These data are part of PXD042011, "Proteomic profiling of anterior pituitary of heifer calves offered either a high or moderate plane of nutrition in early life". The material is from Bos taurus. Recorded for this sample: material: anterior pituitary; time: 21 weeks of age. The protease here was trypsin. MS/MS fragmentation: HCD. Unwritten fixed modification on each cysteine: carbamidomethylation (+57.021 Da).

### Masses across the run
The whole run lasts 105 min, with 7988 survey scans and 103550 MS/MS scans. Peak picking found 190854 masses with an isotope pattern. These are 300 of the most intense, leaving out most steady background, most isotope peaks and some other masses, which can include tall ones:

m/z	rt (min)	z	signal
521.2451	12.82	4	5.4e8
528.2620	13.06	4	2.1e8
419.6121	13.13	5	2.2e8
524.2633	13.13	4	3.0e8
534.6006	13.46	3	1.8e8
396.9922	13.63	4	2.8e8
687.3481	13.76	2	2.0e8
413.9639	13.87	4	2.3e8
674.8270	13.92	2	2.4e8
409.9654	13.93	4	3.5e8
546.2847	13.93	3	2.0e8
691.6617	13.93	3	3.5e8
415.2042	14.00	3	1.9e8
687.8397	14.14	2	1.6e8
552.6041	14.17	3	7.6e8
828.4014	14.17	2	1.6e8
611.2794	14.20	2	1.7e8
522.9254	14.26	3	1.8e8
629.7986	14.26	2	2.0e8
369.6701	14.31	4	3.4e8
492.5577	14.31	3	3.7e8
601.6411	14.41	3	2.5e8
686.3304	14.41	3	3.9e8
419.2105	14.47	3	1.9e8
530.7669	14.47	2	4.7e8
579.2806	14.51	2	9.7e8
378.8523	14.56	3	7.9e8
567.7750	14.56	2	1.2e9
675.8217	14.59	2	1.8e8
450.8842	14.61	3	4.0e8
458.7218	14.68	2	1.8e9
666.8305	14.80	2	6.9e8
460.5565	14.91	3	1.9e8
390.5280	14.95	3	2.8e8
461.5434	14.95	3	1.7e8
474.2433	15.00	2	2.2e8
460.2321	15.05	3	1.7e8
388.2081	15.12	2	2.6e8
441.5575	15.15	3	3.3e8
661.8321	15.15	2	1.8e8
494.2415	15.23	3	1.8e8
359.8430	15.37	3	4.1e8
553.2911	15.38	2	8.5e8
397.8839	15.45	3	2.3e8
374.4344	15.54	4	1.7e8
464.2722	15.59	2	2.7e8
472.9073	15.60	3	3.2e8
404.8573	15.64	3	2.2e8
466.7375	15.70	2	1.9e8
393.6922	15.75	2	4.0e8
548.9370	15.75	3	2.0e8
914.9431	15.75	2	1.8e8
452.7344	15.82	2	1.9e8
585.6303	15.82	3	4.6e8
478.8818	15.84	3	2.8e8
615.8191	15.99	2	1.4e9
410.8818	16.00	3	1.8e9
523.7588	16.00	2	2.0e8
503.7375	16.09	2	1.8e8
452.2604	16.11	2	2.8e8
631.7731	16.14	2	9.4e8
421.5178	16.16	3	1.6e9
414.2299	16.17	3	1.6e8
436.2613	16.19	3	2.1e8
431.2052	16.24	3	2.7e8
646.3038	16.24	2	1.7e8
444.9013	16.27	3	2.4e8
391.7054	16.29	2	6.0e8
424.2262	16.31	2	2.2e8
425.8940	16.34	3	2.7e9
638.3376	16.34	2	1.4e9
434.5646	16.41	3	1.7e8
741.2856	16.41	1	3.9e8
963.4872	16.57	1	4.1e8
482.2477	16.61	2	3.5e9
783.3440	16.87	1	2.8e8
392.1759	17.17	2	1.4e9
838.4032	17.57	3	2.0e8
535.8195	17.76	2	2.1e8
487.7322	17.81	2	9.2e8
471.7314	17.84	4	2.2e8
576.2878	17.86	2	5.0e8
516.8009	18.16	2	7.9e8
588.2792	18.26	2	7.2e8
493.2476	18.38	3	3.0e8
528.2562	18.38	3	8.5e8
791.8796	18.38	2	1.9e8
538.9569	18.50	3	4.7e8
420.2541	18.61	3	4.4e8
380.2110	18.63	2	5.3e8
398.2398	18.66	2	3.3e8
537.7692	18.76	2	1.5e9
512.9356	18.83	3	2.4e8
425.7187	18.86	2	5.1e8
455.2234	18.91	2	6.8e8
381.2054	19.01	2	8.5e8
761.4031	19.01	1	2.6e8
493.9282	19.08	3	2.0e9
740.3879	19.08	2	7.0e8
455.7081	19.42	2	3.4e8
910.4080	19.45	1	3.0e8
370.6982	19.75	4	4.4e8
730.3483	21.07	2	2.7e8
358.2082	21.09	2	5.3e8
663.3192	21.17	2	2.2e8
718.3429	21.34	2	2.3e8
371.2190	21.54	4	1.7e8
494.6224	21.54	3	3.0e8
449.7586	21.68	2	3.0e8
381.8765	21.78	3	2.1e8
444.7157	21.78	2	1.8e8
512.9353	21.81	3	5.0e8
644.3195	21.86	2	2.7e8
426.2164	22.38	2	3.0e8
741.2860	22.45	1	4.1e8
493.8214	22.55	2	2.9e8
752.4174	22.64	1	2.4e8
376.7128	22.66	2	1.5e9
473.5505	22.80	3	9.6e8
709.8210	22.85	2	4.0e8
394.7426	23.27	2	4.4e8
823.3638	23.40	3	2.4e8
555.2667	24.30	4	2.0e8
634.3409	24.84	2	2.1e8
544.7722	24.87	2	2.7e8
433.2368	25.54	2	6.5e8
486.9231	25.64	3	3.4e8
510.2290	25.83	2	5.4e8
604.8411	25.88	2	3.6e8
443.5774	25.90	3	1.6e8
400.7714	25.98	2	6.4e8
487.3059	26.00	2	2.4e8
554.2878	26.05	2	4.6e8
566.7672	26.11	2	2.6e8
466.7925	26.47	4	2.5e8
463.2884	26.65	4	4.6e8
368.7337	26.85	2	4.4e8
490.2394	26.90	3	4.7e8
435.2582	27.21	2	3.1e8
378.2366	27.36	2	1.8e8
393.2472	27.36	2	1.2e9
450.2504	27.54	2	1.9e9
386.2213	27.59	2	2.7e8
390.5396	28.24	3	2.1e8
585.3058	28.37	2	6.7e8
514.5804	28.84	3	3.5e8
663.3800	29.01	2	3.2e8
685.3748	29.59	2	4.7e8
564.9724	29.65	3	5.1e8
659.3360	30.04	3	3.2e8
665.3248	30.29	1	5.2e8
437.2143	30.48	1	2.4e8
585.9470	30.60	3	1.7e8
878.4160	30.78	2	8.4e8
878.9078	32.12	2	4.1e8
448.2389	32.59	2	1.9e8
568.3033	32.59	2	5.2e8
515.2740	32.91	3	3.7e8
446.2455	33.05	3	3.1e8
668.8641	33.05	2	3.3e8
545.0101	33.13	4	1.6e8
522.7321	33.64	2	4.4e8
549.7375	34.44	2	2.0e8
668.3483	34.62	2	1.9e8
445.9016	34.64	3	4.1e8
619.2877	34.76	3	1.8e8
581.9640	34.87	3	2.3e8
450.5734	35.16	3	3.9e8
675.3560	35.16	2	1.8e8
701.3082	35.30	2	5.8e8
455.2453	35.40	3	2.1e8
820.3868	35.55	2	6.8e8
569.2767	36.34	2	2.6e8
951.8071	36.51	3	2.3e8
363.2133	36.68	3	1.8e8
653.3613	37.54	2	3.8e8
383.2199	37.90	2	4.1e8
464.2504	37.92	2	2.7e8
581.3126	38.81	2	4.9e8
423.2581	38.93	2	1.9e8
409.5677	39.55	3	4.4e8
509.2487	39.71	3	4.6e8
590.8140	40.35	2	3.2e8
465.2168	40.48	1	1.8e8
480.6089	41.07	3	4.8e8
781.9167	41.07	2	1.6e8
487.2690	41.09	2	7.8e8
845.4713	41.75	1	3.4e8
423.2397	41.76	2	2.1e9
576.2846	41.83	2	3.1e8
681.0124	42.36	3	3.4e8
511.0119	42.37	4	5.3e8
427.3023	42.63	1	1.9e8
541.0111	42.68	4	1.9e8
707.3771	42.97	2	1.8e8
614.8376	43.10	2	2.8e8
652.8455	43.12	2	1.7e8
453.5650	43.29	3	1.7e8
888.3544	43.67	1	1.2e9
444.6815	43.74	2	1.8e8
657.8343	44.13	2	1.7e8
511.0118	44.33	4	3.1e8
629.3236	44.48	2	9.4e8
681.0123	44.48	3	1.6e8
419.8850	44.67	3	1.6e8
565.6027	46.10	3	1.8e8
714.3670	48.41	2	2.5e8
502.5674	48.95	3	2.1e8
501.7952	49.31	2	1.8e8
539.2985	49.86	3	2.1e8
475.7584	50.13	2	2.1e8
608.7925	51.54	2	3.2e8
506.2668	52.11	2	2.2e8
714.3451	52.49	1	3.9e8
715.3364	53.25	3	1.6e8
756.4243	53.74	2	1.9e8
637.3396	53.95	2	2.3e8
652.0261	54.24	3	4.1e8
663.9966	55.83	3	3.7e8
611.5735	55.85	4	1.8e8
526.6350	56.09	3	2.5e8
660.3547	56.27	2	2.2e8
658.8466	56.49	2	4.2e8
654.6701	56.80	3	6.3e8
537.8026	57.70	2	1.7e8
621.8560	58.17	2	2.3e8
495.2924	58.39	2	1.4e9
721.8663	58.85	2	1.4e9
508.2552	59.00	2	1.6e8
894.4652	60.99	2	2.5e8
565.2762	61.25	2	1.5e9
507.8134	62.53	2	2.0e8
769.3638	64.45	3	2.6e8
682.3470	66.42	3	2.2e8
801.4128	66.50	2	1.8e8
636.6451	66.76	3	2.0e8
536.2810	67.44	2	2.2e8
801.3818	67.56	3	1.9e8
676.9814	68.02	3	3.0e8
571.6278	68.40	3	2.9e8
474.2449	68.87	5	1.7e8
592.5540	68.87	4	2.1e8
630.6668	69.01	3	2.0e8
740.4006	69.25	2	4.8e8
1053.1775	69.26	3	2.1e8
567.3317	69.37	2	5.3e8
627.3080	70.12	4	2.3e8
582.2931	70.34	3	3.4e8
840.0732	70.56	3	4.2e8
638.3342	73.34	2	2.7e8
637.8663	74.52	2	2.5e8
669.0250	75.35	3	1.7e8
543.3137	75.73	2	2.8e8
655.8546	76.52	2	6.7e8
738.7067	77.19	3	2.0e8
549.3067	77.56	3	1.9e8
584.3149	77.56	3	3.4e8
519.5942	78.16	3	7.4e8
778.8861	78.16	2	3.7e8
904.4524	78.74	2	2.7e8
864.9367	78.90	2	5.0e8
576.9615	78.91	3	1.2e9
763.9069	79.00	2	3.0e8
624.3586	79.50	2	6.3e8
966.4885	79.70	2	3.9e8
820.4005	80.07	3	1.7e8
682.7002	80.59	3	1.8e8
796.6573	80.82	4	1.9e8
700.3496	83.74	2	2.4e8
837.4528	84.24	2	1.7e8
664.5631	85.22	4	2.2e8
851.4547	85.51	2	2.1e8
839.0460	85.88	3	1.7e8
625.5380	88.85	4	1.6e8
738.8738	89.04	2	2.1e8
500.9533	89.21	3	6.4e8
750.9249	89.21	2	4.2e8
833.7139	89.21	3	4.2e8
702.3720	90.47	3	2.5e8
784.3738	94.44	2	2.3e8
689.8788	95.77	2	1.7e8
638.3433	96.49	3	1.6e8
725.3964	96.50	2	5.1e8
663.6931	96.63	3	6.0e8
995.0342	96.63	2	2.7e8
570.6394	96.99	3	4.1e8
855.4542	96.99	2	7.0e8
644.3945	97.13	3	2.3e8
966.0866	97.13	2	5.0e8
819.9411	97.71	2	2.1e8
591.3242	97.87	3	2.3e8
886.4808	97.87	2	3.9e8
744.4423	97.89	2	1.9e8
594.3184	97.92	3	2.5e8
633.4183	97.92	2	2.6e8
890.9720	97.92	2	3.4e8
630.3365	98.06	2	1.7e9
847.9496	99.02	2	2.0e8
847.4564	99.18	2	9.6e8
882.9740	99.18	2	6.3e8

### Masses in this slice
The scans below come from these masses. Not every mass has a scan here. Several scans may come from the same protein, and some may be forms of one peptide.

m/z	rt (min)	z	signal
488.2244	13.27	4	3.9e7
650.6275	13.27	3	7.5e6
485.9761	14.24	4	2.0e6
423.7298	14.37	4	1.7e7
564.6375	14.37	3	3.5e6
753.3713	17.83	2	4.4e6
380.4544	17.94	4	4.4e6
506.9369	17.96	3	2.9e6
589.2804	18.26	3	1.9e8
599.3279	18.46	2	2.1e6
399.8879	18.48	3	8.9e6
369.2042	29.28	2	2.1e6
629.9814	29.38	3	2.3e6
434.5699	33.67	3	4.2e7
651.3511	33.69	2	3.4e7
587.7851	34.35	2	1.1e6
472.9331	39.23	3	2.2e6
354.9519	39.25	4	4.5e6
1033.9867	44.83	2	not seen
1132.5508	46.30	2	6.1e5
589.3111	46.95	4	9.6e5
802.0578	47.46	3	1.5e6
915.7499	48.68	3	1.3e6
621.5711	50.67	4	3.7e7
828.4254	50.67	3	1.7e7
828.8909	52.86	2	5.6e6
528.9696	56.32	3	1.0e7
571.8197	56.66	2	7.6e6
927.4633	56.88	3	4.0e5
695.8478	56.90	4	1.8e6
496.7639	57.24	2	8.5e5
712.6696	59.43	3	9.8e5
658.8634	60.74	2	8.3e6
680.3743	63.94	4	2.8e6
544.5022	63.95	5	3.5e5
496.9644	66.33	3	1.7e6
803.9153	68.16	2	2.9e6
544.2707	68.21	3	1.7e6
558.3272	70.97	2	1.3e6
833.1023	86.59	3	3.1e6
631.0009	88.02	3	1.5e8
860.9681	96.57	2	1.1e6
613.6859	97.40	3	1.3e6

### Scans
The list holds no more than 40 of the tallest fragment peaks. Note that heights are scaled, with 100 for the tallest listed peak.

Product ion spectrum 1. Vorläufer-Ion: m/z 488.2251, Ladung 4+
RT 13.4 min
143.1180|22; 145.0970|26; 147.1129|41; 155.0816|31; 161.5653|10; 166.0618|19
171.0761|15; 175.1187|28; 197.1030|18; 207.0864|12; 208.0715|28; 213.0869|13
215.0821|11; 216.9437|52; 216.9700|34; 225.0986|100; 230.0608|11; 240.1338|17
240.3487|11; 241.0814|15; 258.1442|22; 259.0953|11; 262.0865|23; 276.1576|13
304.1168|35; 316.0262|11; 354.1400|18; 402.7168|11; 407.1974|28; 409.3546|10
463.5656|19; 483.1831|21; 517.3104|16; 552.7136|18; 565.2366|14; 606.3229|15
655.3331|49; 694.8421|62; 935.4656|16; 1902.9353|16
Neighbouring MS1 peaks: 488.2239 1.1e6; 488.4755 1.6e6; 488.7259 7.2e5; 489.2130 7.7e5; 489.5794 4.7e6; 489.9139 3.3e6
Candidate: SHEETDSTKEEAAKMEK, secure
Fragment assignments: 147.11 = y1, 197.10 = a2, 207.09 = b2-H2O, 225.10 = b2, 258.14 = y2-H2O, 276.16 = y2, 304.12 = internal TDS, 354.14 = b3, 407.20 = y3, 483.18 = b4, 606.32 = y5, 935.47 = y8

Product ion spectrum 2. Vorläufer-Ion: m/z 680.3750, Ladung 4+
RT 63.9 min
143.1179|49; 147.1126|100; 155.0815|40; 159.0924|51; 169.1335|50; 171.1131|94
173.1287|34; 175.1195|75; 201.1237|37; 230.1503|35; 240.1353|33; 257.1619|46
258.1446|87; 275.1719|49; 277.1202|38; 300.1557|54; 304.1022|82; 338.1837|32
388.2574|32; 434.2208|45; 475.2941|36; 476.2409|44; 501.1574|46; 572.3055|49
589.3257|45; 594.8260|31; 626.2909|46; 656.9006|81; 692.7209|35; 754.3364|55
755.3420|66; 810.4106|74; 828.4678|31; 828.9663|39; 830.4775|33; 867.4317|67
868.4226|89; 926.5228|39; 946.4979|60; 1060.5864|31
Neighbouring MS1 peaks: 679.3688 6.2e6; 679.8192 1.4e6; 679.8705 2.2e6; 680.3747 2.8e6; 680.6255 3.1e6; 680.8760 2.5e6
Candidate: KTNVETHGPVVEDNRLVELISLQK, probable
Fragment assignments: 147.11 = y1, 230.15 = b2, 257.16 = y2-H2O, 258.14 = y2-NH3, 275.17 = y2, 388.26 = y3, 434.22 = b8++, 475.29 = y4, 572.31 = b5, 656.90 = y11++, 810.41 = b7, 828.47 = y14++, 828.97 = y14++ iso1, 867.43 = b8, 926.52 = y16++

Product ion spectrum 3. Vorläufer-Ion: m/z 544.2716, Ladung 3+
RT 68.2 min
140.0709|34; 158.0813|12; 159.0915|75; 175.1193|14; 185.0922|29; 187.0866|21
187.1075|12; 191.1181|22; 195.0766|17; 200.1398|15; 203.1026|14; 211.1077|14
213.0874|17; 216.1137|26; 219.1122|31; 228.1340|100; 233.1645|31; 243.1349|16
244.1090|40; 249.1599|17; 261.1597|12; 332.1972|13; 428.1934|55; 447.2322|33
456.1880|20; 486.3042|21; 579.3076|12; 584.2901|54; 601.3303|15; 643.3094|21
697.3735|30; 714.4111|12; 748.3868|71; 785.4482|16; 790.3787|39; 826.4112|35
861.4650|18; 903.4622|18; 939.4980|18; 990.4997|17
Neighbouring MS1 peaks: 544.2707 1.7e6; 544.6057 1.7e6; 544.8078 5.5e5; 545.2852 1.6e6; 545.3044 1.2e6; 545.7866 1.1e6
Candidate: ETGWAFLELHTNGR, secure
Fragment assignments: 159.09 = immonium W, 175.12 = y1, 203.10 = a2, 213.09 = b2-H2O, 332.20 = internal AFL, 447.23 = y4, 456.19 = b4-H2O, 579.31 = y10++, 584.29 = y5, 643.31 = b11++, 697.37 = y6, 826.41 = y7, 939.50 = y8
Apparently also in the isolation window: VGFALDLPTR, charge 2, m/z 544.81; its peaks: 486.30 = y4, 601.33 = y5, 714.41 = y6, 785.45 = y7

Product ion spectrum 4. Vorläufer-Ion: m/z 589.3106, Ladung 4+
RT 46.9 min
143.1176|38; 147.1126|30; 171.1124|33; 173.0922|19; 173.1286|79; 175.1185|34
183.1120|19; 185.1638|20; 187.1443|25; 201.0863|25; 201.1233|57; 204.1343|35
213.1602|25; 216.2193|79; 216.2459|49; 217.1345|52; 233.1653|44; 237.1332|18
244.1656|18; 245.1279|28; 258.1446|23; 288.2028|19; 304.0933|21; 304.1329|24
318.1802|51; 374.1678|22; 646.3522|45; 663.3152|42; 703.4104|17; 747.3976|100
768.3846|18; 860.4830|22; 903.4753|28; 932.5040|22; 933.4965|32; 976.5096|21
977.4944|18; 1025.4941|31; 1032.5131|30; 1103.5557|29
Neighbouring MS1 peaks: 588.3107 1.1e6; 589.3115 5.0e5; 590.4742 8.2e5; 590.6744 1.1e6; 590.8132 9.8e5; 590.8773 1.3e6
Candidate: LSAERPLNEQIAEAEADEIKK, probable
Fragment assignments: 147.11 = y1, 173.13 = a2, 183.11 = b2-H2O, 201.12 = b2, 244.17 = a3, 903.48 = y8, 1032.51 = y9, 1103.56 = y10

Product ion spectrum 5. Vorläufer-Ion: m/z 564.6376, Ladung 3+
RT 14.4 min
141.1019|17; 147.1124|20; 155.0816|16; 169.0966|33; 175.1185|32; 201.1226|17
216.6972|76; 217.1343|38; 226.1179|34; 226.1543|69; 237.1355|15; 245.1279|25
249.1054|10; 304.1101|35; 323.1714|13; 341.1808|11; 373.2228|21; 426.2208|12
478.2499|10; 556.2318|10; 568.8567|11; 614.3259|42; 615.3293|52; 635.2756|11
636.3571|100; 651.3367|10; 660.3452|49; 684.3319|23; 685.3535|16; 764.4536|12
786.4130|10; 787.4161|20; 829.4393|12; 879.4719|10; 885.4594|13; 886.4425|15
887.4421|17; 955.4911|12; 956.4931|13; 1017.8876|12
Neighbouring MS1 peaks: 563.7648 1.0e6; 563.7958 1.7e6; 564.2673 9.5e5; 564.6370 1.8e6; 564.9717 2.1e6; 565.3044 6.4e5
Candidate: FPKPAGSQDKPLHNR, secure
Fragment assignments: 175.12 = y1, 217.13 = a2, 226.12 = internal PAG, 245.13 = b2, 341.18 = internal DKP, 373.22 = b3, 426.22 = y3, 556.23 = internal PAGSQD, 636.36 = y5, 651.34 = y12-H2O++, 660.35 = y12++, 764.45 = y6, 879.47 = y7

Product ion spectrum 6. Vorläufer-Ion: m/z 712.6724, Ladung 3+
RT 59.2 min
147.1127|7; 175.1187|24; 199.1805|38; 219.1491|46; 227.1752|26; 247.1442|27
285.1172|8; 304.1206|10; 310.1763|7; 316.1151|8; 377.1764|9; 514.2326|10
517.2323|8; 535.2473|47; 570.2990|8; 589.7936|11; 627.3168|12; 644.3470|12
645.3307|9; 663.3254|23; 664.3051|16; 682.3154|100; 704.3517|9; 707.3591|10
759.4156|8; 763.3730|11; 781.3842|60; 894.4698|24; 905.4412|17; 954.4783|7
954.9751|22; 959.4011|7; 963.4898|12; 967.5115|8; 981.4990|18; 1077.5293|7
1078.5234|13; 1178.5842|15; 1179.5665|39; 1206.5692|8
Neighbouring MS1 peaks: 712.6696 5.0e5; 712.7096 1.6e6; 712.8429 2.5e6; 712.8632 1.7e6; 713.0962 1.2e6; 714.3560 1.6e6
Candidate: RFNSGTYNNQWMIVDYK, probable
Fragment assignments: 147.11 = y1, 310.18 = y2, 589.79 = y9-H2O++, 663.33 = b6, 954.48 = y7, 1178.58 = y9-H2O, 1179.57 = y9-NH3

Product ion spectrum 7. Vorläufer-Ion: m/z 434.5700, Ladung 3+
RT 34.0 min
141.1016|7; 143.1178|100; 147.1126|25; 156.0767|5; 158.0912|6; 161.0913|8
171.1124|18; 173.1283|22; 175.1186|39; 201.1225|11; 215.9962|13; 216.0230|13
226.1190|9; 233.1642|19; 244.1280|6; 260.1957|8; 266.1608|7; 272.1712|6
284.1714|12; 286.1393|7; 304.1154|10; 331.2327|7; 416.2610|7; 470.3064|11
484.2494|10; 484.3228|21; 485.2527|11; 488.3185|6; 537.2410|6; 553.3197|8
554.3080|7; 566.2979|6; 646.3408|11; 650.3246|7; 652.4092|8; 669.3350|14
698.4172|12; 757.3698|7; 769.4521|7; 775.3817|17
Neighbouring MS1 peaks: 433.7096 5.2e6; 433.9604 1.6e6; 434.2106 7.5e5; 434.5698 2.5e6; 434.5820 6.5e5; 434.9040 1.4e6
Candidate: GILDKEEADAIK, secure
Fragment assignments: 143.12 = a2, 147.11 = y1, 171.11 = b2, 260.20 = y2, 331.23 = y3, 566.30 = y10++, 646.34 = y6, 757.37 = y7-H2O, 775.38 = y7
Apparently also in the isolation window: VADIVVPR, charge 2, m/z 434.77; its peaks: 175.12 = y1, 272.17 = y2, 286.14 = b3, 470.31 = y4, 698.42 = y6, 769.45 = y7

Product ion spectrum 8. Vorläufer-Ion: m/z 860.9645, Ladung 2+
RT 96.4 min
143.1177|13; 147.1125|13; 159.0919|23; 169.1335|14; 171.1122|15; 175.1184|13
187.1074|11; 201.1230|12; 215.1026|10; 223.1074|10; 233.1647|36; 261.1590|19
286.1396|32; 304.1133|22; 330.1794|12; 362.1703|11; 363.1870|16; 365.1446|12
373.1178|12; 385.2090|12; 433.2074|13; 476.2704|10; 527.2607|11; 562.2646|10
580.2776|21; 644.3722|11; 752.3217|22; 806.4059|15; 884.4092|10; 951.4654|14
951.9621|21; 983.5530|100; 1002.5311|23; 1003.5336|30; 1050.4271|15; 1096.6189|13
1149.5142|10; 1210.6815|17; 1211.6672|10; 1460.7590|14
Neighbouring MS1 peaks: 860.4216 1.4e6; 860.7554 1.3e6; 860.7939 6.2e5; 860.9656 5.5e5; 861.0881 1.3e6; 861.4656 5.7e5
Candidate: FLSYNLPLELENLR, probable
Fragment assignments: 175.12 = y1, 233.16 = a2, 261.16 = b2, 330.18 = b3-H2O, 365.14 = internal SYN, 644.37 = y5, 983.55 = y8, 1096.62 = y9, 1210.68 = y10, 1460.76 = y12

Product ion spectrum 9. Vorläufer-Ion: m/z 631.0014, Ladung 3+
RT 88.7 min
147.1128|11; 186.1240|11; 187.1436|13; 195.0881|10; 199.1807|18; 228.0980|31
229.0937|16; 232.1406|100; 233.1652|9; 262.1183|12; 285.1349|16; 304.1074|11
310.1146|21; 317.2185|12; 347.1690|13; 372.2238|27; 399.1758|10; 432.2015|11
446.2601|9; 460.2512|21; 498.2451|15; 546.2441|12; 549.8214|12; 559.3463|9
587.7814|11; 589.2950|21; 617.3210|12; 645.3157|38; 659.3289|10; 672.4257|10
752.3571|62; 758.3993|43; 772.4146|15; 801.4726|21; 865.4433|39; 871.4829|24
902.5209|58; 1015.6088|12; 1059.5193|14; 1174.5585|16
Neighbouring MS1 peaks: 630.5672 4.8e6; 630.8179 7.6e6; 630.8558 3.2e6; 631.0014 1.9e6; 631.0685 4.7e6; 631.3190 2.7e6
Candidate: no reliable match
Seems to contain ions of: VNFHFILFNNVDGHLYELDGR, charge 4, m/z 630.57; its peaks: 232.14 = y2, 347.17 = y3, 460.25 = y4, 498.25 = b4, 589.30 = y5, 645.32 = b5, 752.36 = y6, 758.40 = b6, 865.44 = y7, 871.48 = b7, 1059.52 = y9

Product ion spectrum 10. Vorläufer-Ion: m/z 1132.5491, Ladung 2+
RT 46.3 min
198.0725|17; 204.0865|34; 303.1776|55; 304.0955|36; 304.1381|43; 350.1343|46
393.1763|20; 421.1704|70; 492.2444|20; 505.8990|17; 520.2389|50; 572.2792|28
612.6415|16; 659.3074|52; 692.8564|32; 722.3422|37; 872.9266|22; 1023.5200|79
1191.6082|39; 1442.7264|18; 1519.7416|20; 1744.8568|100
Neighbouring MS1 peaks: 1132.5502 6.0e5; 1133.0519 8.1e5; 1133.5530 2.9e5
Candidate: ADYAVPQGPSSPAPPGISPGDQR, probable
Fragment assignments: 303.18 = y2, 350.13 = b3, 393.18 = a4, 421.17 = b4, 492.24 = a5, 520.24 = b5, 572.28 = y5, 659.31 = y6, 872.93 = y18++, 1023.52 = y10, 1191.61 = y12, 1519.74 = y16, 1744.86 = y18

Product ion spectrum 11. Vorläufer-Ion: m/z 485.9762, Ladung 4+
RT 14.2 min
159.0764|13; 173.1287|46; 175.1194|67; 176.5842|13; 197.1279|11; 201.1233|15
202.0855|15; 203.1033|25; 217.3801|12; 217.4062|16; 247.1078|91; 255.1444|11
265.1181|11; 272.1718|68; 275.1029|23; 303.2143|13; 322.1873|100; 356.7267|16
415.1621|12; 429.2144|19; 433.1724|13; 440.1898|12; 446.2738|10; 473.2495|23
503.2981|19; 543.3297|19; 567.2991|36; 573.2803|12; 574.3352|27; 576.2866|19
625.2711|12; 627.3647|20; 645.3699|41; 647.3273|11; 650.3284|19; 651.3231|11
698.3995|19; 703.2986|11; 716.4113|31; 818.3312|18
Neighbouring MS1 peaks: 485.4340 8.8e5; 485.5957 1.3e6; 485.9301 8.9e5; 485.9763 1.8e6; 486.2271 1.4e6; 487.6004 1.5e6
Candidate: EYGTLKDSTKDDDSNPR, probable
Fragment assignments: 175.12 = y1, 255.14 = y2-NH3, 265.12 = a2, 272.17 = y2, 275.10 = b2-H2O, 433.17 = b4-H2O, 473.25 = y4, 625.27 = y11++, 703.30 = y6, 818.33 = y7

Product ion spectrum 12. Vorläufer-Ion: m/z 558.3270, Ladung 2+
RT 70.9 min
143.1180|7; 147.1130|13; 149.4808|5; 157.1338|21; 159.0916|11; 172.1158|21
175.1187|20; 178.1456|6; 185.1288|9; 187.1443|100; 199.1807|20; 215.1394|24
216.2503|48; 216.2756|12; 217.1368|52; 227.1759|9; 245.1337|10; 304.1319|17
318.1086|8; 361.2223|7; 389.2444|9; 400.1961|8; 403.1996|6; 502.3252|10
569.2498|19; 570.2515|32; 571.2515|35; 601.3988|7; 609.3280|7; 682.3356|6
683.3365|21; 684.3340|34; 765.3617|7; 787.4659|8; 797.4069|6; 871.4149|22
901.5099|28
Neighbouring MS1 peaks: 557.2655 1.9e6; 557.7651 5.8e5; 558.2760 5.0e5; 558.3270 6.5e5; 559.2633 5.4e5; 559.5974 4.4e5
Candidate: TINWVLLEK, secure
Fragment assignments: 147.11 = y1, 159.09 = immonium W, 187.14 = a2, 215.14 = b2, 389.24 = y3, 400.20 = internal NWV, 502.33 = y4, 601.40 = y5, 787.47 = y6, 901.51 = y7

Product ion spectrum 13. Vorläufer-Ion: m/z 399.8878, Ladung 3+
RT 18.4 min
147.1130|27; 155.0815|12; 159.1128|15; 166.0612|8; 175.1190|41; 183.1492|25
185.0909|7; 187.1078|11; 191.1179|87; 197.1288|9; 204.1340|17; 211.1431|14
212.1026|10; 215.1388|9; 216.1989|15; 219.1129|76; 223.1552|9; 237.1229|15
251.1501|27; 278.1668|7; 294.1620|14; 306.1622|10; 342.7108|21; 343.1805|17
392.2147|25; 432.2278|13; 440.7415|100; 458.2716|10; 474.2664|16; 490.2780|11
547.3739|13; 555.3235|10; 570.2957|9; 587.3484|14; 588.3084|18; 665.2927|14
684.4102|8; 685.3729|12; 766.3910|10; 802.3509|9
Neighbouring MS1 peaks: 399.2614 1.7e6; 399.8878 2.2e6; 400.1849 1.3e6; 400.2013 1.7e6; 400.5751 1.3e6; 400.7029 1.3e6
Candidate: AFVPGGPSPGRR, probable
Fragment assignments: 155.08 = internal PG, 175.12 = y1, 185.09 = internal PS, 191.12 = a2, 197.13 = internal VP, 212.10 = internal PGG, 219.11 = b2, 294.16 = y9+++, 392.21 = y8++, 432.23 = y9-NH3++, 440.74 = y9++, 490.28 = y10++, 766.39 = y8-NH3

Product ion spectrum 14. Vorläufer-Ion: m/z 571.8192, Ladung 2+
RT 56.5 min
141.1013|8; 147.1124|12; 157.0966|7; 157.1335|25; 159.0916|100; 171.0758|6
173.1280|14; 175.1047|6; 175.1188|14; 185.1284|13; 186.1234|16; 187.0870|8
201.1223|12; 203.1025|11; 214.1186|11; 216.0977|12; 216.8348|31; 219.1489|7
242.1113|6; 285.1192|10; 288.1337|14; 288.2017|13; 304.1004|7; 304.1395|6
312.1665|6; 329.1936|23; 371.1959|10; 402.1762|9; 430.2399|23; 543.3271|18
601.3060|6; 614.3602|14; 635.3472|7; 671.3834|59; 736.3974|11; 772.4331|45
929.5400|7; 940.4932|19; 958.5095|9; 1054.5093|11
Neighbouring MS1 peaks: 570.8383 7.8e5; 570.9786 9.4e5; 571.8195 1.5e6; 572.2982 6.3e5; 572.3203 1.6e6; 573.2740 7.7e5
Candidate: ALWTGALTPGR, secure
Fragment assignments: 157.13 = a2, 159.09 = immonium W, 175.12 = y1, 185.13 = b2, 288.13 = internal WT, 312.17 = y3-NH3, 329.19 = y3, 430.24 = y4, 543.33 = y5, 614.36 = y6, 671.38 = y7, 772.43 = y8, 940.49 = y9-H2O, 958.51 = y9

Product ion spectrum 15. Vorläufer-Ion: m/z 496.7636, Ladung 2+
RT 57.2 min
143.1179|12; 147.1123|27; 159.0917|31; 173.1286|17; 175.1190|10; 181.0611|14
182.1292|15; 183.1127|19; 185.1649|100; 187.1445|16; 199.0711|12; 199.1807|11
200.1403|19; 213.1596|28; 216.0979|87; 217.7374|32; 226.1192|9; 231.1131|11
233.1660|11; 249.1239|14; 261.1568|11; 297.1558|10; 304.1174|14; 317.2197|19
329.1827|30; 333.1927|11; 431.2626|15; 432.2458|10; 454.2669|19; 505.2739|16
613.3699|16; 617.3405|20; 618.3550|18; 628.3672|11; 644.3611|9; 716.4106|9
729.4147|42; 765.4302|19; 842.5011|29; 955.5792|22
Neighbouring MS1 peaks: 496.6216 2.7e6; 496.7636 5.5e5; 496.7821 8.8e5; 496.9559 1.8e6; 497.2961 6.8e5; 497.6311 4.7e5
Candidate: EFVWGLNK, probable
Fragment assignments: 147.11 = y1, 159.09 = immonium W, 249.12 = a2, 261.16 = y2, 431.26 = y4, 432.25 = y7++, 617.34 = y5, 716.41 = y6

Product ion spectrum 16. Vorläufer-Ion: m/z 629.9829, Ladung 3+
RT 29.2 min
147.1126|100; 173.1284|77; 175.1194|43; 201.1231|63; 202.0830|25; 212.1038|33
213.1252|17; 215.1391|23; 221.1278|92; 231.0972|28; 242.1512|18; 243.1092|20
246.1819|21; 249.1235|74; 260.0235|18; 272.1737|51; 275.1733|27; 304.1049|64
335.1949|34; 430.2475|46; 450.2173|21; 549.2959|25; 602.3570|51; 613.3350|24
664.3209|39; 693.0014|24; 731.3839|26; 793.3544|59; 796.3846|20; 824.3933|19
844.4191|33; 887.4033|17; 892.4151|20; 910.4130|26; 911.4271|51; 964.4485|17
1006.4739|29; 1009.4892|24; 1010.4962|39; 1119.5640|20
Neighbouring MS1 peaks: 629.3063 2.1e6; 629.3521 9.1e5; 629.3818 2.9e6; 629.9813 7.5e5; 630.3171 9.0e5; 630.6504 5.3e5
Candidate: ISPNDNKLNVEDVDSTK, secure
Fragment assignments: 147.11 = y1, 173.13 = a2, 201.12 = b2, 335.19 = y3, 450.22 = y4, 549.30 = y5, 664.32 = y6, 793.35 = y7, 844.42 = y15++, 892.42 = y8, 1006.47 = y9, 1119.56 = y10

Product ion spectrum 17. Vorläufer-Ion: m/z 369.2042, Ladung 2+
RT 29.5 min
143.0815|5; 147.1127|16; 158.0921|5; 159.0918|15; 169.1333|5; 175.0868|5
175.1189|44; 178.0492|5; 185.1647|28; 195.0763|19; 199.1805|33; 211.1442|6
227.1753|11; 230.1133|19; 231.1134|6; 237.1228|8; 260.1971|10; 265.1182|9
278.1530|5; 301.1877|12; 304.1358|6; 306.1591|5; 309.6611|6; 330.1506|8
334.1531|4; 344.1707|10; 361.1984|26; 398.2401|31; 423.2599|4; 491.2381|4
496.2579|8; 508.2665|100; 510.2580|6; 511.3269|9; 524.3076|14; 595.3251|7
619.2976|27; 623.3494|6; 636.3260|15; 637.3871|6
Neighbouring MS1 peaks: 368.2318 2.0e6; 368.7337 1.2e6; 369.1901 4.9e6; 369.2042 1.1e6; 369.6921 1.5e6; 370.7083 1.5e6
Candidate: AAVAFMK, probable
Fragment assignments: 143.08 = b2, 147.11 = y1, 278.15 = y2, 496.26 = y4, 595.33 = y5

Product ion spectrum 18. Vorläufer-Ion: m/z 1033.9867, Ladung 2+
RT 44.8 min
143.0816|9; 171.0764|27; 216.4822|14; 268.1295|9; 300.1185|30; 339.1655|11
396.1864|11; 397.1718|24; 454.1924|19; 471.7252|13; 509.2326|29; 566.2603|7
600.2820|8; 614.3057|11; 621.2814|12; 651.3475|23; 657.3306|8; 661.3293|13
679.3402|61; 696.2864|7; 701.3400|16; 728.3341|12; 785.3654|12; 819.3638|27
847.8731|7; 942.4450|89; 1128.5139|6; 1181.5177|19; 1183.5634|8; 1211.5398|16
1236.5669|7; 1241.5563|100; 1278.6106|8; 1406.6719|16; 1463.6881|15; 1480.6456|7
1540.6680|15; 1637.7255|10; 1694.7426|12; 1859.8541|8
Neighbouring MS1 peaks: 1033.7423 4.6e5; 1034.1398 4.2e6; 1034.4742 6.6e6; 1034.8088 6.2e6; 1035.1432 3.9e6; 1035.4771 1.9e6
Candidate: LEQGGLPEGPGSGAGDEANGPR picked at isotope +2, uncertain or GSMPQRGGGGGGSGGIGYPYPR picked at isotope +2, outside chance
More than one sequence is compatible with the scan.
Fragment assignments (first sequence): 621.28 = y14++, 819.36 = y18++, 847.87 = y19++, 1637.73 = y18, 1694.74 = y19

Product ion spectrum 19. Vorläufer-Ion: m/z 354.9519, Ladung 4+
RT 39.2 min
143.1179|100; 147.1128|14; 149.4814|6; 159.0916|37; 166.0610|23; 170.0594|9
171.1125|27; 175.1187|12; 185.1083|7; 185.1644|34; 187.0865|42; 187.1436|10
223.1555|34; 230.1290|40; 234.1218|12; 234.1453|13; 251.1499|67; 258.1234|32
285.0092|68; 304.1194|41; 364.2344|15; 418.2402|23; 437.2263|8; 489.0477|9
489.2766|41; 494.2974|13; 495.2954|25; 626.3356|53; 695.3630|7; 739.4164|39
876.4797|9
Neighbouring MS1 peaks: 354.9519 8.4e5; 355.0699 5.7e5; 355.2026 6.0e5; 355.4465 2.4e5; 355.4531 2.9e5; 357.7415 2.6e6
Candidate: AVAWIHIHAGSVR, secure
Fragment assignments: 143.12 = a2, 159.09 = immonium W, 171.11 = b2, 175.12 = y1, 223.16 = internal IH-CO, 230.13 = internal AW-CO, 251.15 = internal IH, 258.12 = internal AW, 364.23 = internal IHI, 418.24 = y4, 437.23 = internal WIH, 489.28 = y5, 626.34 = y6, 739.42 = y7, 876.48 = y8

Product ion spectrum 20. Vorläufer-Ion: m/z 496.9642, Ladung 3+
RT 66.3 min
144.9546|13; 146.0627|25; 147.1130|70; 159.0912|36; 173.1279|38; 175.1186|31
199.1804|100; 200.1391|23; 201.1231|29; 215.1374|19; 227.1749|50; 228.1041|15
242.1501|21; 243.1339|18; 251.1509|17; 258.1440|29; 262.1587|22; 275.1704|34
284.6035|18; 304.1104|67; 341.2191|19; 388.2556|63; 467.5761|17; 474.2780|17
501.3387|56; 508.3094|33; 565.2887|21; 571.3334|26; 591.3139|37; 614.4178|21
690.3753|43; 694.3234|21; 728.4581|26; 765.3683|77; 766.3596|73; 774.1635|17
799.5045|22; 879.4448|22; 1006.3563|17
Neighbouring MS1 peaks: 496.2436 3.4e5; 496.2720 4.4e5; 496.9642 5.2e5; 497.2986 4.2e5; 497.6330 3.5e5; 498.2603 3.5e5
Candidate: YGKLEVANLLLQK, secure
Fragment assignments: 147.11 = y1, 258.14 = y2-NH3, 275.17 = y2, 341.22 = internal NLL, 388.26 = y3, 501.34 = y4, 591.31 = b5, 614.42 = y5, 690.38 = b6, 728.46 = y6, 799.50 = y7

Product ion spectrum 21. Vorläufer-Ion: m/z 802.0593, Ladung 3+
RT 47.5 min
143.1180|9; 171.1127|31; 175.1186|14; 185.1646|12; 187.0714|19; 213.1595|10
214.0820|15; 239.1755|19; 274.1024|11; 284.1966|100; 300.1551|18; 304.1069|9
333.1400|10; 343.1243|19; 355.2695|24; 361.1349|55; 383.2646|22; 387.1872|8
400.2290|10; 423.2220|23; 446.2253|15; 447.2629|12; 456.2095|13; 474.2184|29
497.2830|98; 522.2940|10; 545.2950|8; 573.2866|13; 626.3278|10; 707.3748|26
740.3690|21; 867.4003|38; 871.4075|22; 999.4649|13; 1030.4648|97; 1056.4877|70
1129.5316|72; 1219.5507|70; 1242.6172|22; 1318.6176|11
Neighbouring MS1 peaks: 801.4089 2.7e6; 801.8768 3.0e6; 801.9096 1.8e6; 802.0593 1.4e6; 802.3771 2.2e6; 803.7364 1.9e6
Candidate: none found
Seems to contain ions of: VALVYGQMNEPPGAR, charge 2, m/z 801.41; its peaks: 171.11 = b2, 175.12 = y1, 284.20 = b3, 383.26 = b4, 400.23 = y4, 497.28 = y5, 626.33 = y6, 740.37 = y7, 871.41 = y8, 999.46 = y9, 1056.49 = y10, 1219.55 = y11, 1318.62 = y12

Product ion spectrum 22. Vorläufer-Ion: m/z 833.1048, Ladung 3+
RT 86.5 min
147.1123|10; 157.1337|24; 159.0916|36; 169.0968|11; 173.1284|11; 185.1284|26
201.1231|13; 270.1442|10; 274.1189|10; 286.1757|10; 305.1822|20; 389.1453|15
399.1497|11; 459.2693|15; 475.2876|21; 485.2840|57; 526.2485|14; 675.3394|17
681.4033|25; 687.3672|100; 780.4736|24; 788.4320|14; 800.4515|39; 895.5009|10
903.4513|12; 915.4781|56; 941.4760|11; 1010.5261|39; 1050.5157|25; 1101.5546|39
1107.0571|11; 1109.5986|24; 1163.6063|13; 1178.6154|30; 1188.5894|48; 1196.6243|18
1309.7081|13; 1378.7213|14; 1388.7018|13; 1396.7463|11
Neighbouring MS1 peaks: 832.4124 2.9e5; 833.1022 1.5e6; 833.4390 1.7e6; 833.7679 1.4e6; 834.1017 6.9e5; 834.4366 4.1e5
Candidate: RSLQPVVDDVSLSWDLPDGLSAK, secure
Fragment assignments: 147.11 = y1, 159.09 = immonium W, 201.12 = y2-NH3, 274.12 = internal SW, 305.18 = y3, 389.15 = internal SWD, 475.29 = y5, 485.28 = b4, 526.25 = internal PVVDD, 681.40 = b6, 687.37 = y7, 780.47 = b7, 800.45 = y8, 895.50 = b8, 915.48 = y9, 1010.53 = b9, 1101.55 = y10, 1109.60 = b10, 1178.62 = b11-H2O, 1188.59 = y11, 1196.62 = b11, 1309.71 = b12, 1378.72 = b13-H2O, 1388.70 = y13, 1396.75 = b13

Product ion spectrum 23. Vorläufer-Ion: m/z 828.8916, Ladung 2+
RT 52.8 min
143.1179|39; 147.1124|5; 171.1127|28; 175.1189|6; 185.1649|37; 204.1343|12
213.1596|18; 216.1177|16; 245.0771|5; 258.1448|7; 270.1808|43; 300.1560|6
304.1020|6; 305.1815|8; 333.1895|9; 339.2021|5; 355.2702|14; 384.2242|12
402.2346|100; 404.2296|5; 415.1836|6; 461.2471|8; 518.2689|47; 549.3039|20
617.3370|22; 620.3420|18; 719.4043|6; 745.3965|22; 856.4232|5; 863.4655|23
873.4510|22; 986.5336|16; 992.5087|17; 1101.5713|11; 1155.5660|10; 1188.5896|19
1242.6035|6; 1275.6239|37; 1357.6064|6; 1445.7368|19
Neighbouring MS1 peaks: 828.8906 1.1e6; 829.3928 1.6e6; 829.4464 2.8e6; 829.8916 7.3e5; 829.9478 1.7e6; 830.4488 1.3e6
Candidate: GLEDSYEGSVAFPTGK, secure
Fragment assignments: 143.12 = a2, 147.11 = y1, 171.11 = b2, 204.13 = y2, 245.08 = internal ED, 258.14 = internal SVA, 300.16 = b3, 305.18 = y3, 384.22 = y4-H2O, 402.23 = y4, 415.18 = b4, 549.30 = y5, 620.34 = y6, 719.40 = y7, 863.47 = y9, 992.51 = y10, 1155.57 = y11, 1242.60 = y12, 1357.61 = y13
Apparently also in the isolation window: VIGLSSDLQQVGGASAR, charge 2, m/z 829.45; its peaks: 175.12 = y1, 213.16 = b2, 270.18 = b3, 333.19 = y3, 461.25 = y5, 518.27 = y6, 617.34 = y7, 745.40 = y8, 873.45 = y9, 986.53 = y10, 1101.57 = y11, 1188.59 = y12, 1275.62 = y13, 1445.74 = y15

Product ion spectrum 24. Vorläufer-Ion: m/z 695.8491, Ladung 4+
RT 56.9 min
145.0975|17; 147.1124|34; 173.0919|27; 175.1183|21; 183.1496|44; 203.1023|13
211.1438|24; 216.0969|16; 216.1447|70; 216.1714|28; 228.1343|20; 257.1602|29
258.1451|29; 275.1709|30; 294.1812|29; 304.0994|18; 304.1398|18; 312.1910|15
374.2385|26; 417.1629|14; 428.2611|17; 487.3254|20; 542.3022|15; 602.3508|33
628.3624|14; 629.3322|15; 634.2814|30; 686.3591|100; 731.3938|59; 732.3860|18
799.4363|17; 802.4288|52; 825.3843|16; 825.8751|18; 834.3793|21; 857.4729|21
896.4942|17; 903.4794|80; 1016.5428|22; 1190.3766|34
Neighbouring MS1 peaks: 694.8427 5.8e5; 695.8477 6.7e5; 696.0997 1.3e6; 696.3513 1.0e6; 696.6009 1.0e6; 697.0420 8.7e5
Candidate: KFQDDPDGLHQLDGTPLTAEDIVQK, probable
Fragment assignments: 145.10 = internal TA-CO, 147.11 = y1, 173.09 = internal TA, 183.15 = internal PL-CO, 211.14 = internal PL, 228.13 = internal VQ, 257.16 = y2-H2O, 258.15 = y2-NH3, 275.17 = y2, 294.18 = internal TPL-H2O, 312.19 = internal TPL, 374.24 = y3, 417.16 = internal TAED, 487.33 = y4, 602.35 = y5, 634.28 = b5, 731.39 = y6, 802.43 = y7, 825.38 = b15-H2O++, 825.88 = b15-NH3++, 834.38 = b15++, 903.48 = y8

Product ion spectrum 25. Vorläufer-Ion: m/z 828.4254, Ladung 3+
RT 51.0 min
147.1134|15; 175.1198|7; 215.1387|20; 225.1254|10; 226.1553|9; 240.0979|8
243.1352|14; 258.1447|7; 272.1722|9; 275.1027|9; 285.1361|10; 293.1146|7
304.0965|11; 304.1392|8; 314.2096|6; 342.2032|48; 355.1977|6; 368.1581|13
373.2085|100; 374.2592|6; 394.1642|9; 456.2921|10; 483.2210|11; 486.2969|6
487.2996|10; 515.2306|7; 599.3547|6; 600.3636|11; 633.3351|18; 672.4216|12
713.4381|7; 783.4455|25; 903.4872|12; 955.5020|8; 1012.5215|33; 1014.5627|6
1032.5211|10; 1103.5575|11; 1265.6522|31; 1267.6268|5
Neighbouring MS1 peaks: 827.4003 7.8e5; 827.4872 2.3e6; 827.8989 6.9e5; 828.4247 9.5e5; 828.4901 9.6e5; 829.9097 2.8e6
Against scan 4, this peptide measures about 129.04 Da heavier. The peaks in common include scan 4's y1, y8, y9 and y10.
Candidate: ELSAERPLNEQIAEAEADEIKK, probable
Fragment assignments: 147.11 = y1, 215.14 = a2, 225.13 = b2-H2O, 243.14 = b2, 903.49 = y8, 1032.52 = y9, 1103.56 = y10, 1267.63 = b11

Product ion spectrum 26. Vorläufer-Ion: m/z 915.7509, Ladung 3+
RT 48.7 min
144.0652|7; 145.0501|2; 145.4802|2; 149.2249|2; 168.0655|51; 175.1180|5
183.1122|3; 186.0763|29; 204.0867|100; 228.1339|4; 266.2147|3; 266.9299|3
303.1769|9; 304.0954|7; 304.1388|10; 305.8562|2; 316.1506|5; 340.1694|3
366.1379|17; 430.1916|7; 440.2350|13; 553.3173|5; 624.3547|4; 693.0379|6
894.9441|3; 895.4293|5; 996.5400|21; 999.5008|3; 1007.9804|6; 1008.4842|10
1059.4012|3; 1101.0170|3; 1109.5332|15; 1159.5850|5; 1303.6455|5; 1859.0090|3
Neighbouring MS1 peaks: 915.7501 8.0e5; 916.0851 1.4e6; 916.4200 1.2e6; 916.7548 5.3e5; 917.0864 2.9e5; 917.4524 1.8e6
Candidate: SDLNPAN(HexNAc2Hex2)GSYPFQALHQR, probable
Fragment assignments: 144.07 = HexNAc fragment, 168.07 = HexNAc-2H2O, 175.12 = y1, 186.08 = HexNAc-H2O, 204.09 = HexNAc, 228.13 = internal LN, 303.18 = y2, 316.15 = b3, 366.14 = HexHexNAc, 430.19 = b4, 440.24 = y3, 553.32 = y4, 624.35 = y5, 996.54 = y8, 1007.98 = Y0++, 1008.48 = Y0++ iso1, 1109.53 = Y1++, 1159.59 = y9, 1303.65 = y11

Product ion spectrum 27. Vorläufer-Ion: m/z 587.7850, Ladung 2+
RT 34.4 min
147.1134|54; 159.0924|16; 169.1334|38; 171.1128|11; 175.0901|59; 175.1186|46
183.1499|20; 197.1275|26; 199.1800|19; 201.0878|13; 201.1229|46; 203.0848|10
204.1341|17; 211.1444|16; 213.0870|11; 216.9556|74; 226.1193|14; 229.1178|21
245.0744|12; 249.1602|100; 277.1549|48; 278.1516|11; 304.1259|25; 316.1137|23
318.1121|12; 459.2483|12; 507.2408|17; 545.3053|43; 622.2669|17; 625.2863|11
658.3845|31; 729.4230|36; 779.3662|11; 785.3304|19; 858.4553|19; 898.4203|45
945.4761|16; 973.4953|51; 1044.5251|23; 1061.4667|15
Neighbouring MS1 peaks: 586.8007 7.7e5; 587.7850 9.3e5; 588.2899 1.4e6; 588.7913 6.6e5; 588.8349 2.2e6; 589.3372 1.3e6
Candidate: IYLYDTSDGK, secure
Fragment assignments: 147.11 = y1, 204.13 = y2, 249.16 = a2, 277.15 = b2, 507.24 = y5, 622.27 = y6, 785.33 = y7, 898.42 = y8

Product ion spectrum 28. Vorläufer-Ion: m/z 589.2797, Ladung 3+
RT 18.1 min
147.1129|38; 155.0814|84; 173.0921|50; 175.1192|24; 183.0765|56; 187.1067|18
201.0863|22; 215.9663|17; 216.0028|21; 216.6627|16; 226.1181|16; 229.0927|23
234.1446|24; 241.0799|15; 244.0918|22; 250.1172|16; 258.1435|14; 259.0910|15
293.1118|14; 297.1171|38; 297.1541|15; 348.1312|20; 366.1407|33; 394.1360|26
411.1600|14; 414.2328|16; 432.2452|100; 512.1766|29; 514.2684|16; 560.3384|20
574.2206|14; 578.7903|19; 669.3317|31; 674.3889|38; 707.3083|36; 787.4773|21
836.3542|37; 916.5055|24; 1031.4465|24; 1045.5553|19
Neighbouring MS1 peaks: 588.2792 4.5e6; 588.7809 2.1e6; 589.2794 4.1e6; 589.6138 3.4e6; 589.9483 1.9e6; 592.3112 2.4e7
Candidate: EANNYEEELNKPTSK, secure
Fragment assignments: 147.11 = y1, 173.09 = a2, 183.08 = b2-H2O, 201.09 = b2, 229.09 = internal NN, 234.14 = y2, 241.08 = internal EE-H2O, 259.09 = internal EE, 293.11 = internal YE, 297.12 = b3-H2O, 411.16 = b4-H2O, 414.23 = y4-H2O, 432.25 = y4, 514.27 = y9-H2O++, 560.34 = y5, 574.22 = b5-H2O, 578.79 = y10-H2O++, 669.33 = y11++, 674.39 = y6, 707.31 = b12-H2O++, 787.48 = y7, 916.51 = y8, 1045.56 = y9

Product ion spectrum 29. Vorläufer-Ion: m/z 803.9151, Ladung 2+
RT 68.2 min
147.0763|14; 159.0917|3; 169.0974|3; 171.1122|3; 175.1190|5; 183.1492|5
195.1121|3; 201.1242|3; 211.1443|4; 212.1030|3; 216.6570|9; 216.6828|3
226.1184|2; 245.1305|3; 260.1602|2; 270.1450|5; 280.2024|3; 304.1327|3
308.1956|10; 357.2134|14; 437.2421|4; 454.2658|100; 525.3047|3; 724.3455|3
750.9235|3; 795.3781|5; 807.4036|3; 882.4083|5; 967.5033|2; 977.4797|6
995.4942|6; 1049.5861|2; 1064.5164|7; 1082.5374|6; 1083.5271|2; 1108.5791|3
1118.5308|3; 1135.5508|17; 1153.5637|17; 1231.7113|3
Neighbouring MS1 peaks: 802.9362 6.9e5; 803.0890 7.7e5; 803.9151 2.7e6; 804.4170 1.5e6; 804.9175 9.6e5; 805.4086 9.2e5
Candidate: NPLFDHASLSAPPLQ, secure
Fragment assignments: 147.08 = y1, 169.10 = internal AP, 183.15 = internal PL-CO, 195.11 = internal PP, 201.12 = internal SL, 211.14 = internal PL, 212.10 = b2, 260.16 = y2, 308.20 = internal PPL, 357.21 = y3, 437.24 = y4-NH3, 454.27 = y4, 525.30 = y5, 724.35 = b6, 795.38 = b7, 882.41 = b8, 967.50 = a9, 977.48 = b9-H2O, 995.49 = b9, 1064.52 = b10-H2O, 1135.55 = b11-H2O, 1153.56 = b11

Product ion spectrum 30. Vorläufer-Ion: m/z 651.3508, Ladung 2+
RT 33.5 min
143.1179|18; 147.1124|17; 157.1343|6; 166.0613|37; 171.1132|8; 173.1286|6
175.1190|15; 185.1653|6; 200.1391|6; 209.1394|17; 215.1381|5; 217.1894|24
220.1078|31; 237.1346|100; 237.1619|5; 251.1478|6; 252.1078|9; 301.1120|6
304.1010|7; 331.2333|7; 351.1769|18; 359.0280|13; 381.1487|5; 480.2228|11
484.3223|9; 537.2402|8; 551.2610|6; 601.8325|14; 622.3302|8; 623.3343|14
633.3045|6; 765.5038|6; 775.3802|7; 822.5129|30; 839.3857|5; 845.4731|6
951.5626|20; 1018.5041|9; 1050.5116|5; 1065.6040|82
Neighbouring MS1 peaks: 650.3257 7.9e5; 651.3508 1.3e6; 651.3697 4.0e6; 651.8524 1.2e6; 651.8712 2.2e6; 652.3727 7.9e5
Same neutral mass as scan 7, at another charge. Shared peaks include that scan's b2, y1, y3 and y7.
Candidate: GILDKEEADAIK, probable
Fragment assignments: 143.12 = a2, 147.11 = y1, 171.11 = b2, 331.23 = y3, 775.38 = y7, 1018.50 = y9
Apparently also in the isolation window: VHNEGLPAPIVR, charge 2, m/z 651.37; its peaks: 175.12 = y1, 237.13 = b2, 351.18 = b3, 480.22 = b4, 484.32 = y4, 537.24 = b5, 822.51 = y8, 951.56 = y9, 1065.60 = y10

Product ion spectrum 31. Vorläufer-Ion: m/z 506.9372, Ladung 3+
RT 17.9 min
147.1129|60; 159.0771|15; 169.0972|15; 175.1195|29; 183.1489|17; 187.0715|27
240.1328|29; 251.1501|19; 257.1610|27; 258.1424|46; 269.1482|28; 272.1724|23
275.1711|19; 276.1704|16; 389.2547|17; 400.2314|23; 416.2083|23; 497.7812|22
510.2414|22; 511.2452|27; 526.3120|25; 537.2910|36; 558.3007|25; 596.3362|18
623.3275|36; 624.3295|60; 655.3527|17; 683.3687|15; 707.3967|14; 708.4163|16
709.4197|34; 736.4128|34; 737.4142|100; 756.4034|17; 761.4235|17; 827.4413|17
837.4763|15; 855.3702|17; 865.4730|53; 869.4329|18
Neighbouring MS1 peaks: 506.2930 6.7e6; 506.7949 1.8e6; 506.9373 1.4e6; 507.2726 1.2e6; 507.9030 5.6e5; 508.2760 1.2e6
Candidate: MRQPLGEGLHQPR, secure
Fragment assignments: 175.12 = y1, 269.15 = y4++, 272.17 = y2, 400.23 = y3, 416.21 = b3, 537.29 = y4, 683.37 = b6, 707.40 = y6, 869.43 = b8

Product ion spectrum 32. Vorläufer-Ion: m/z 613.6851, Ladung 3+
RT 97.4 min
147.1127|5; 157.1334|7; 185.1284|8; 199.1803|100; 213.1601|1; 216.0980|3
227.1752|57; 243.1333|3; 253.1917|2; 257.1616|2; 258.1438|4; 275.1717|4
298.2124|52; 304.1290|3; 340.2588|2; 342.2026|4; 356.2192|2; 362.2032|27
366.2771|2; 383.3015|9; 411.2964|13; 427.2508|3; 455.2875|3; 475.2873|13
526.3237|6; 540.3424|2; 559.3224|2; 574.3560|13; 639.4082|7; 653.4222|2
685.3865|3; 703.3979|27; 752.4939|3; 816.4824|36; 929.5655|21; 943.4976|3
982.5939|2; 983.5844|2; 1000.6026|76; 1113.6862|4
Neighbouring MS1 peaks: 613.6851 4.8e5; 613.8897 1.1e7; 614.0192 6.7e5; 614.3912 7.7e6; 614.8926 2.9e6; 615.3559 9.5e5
Candidate: VLTVLEQIPGMVVVADR, uncertain or ASKFAAQNLHQNLIRK, outside chance
More than one sequence is compatible with the scan.
Fragment assignments (first sequence): 213.16 = b2, 559.32 = y5, 943.50 = y9
Apparently also in the isolation window: LIALLEVLSQK, charge 2, m/z 613.89; its peaks: 147.11 = y1, 227.18 = b2, 275.17 = y2, 298.21 = b3, 362.20 = y3, 411.30 = b4, 475.29 = y4, 574.36 = y5, 653.42 = b6, 703.40 = y6, 752.49 = b7, 816.48 = y7, 929.57 = y8, 1000.60 = y9, 1113.69 = y10

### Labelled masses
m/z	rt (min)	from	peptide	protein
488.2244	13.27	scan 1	SHEETDSTKEEAAKMEK	SCG3
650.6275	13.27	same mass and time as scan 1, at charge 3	SHEETDSTKEEAAKMEK	SCG3
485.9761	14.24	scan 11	EYGTLKDSTKDDDSNPR	SCG3
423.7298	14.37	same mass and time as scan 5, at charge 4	FPKPAGSQDKPLHNR	SCG3
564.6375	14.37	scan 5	FPKPAGSQDKPLHNR	SCG3
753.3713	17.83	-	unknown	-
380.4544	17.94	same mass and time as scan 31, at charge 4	MRQPLGEGLHQPR	NPDC1
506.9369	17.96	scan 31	MRQPLGEGLHQPR	NPDC1
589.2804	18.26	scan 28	EANNYEEELNKPTSK	SCG3
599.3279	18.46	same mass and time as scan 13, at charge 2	AFVPGGPSPGRR	PLBD2
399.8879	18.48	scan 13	AFVPGGPSPGRR	PLBD2
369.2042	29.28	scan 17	AAVAFMK	VWA5A
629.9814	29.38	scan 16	ISPNDNKLNVEDVDSTK	SCG3
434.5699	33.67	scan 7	GILDKEEADAIK	SCG3
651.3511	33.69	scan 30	GILDKEEADAIK	SCG3
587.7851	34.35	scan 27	IYLYDTSDGK	TDRKH
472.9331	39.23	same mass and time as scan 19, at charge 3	AVAWIHIHAGSVR	VWA5A
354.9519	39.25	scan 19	AVAWIHIHAGSVR	VWA5A
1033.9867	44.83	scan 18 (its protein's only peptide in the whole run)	LEQGGLPEGPGSGAGDEANGPR picked at isotope +2 (only a guess)	SPTBN2, if the peptide is right (rests on one peptide)
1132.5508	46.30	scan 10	ADYAVPQGPSSPAPPGISPGDQR	NPDC1
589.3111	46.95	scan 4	LSAERPLNEQIAEAEADEIKK	SCG3
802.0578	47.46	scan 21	unknown	-
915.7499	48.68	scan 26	SDLNPAN(HexNAc2Hex2)GSYPFQALHQR	PLBD2
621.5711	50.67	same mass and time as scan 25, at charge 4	ELSAERPLNEQIAEAEADEIKK	SCG3
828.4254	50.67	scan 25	ELSAERPLNEQIAEAEADEIKK	SCG3
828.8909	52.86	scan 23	GLEDSYEGSVAFPTGK	PLBD2
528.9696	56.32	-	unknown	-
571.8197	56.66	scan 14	ALWTGALTPGR	A1BG
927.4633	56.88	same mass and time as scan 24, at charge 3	KFQDDPDGLHQLDGTPLTAEDIVQK	SCG3
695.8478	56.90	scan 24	KFQDDPDGLHQLDGTPLTAEDIVQK	SCG3
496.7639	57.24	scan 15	EFVWGLNK	PRKCD
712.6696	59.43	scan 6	RFNSGTYNNQWMIVDYK	PLBD2
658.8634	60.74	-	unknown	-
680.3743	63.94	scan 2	KTNVETHGPVVEDNRLVELISLQK	VWA5A
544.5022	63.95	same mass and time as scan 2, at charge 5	KTNVETHGPVVEDNRLVELISLQK	VWA5A
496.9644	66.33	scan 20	YGKLEVANLLLQK	ANK3
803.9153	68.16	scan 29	NPLFDHASLSAPPLQ	NPDC1
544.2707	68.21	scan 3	ETGWAFLELHTNGR	PLBD2
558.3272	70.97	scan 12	TINWVLLEK	PRKCD
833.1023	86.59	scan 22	RSLQPVVDDVSLSWDLPDGLSAK	VWA5A
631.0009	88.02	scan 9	unknown	-
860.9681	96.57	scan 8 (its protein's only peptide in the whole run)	FLSYNLPLELENLR	CHKA (rests on one peptide)
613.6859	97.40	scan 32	VLTVLEQIPGMVVVADR (uncertain)	PLBD2, if the peptide is right

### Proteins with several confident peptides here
- Scans 1, 4, 5, 7, 11, 16, 24, 25, 28 and 30: 9 peptides of Secretogranin-3 (SCG3, A6QLI2). These scans cover residues 23-59, 99-115, 133-157, 207-221, 365-398 and 454-465 of its 471 residues.
- Scans 2, 17, 19 and 22: 4 peptides of von Willebrand factor A domain-containing protein 5A (VWA5A, F1N0E6). These scans cover residues 460-482, 665-688, 751-763 and 769-775 of its 785 residues.
- Scans 3, 6, 13, 23 and 26: 5 peptides of Putative phospholipase B-like 2 (PLBD2, Q2KIY5). These scans cover residues 95-108, 191-206, 368-396 and 509-526 of its 589 residues. Scan 32 may belong here too.
- Scans 10, 29 and 31: 3 peptides of Neural proliferation, differentiation and control 1 (NPDC1, A0AAA9TY96). These scans cover residues 82-94, 223-245 and 310-324 of its 324 residues.
- Scans 12 and 15: 2 peptides of Protein kinase C delta type (PRKCD, A0A3Q1MRR6). These scans cover residues 177-184 and 616-624 of its 687 residues.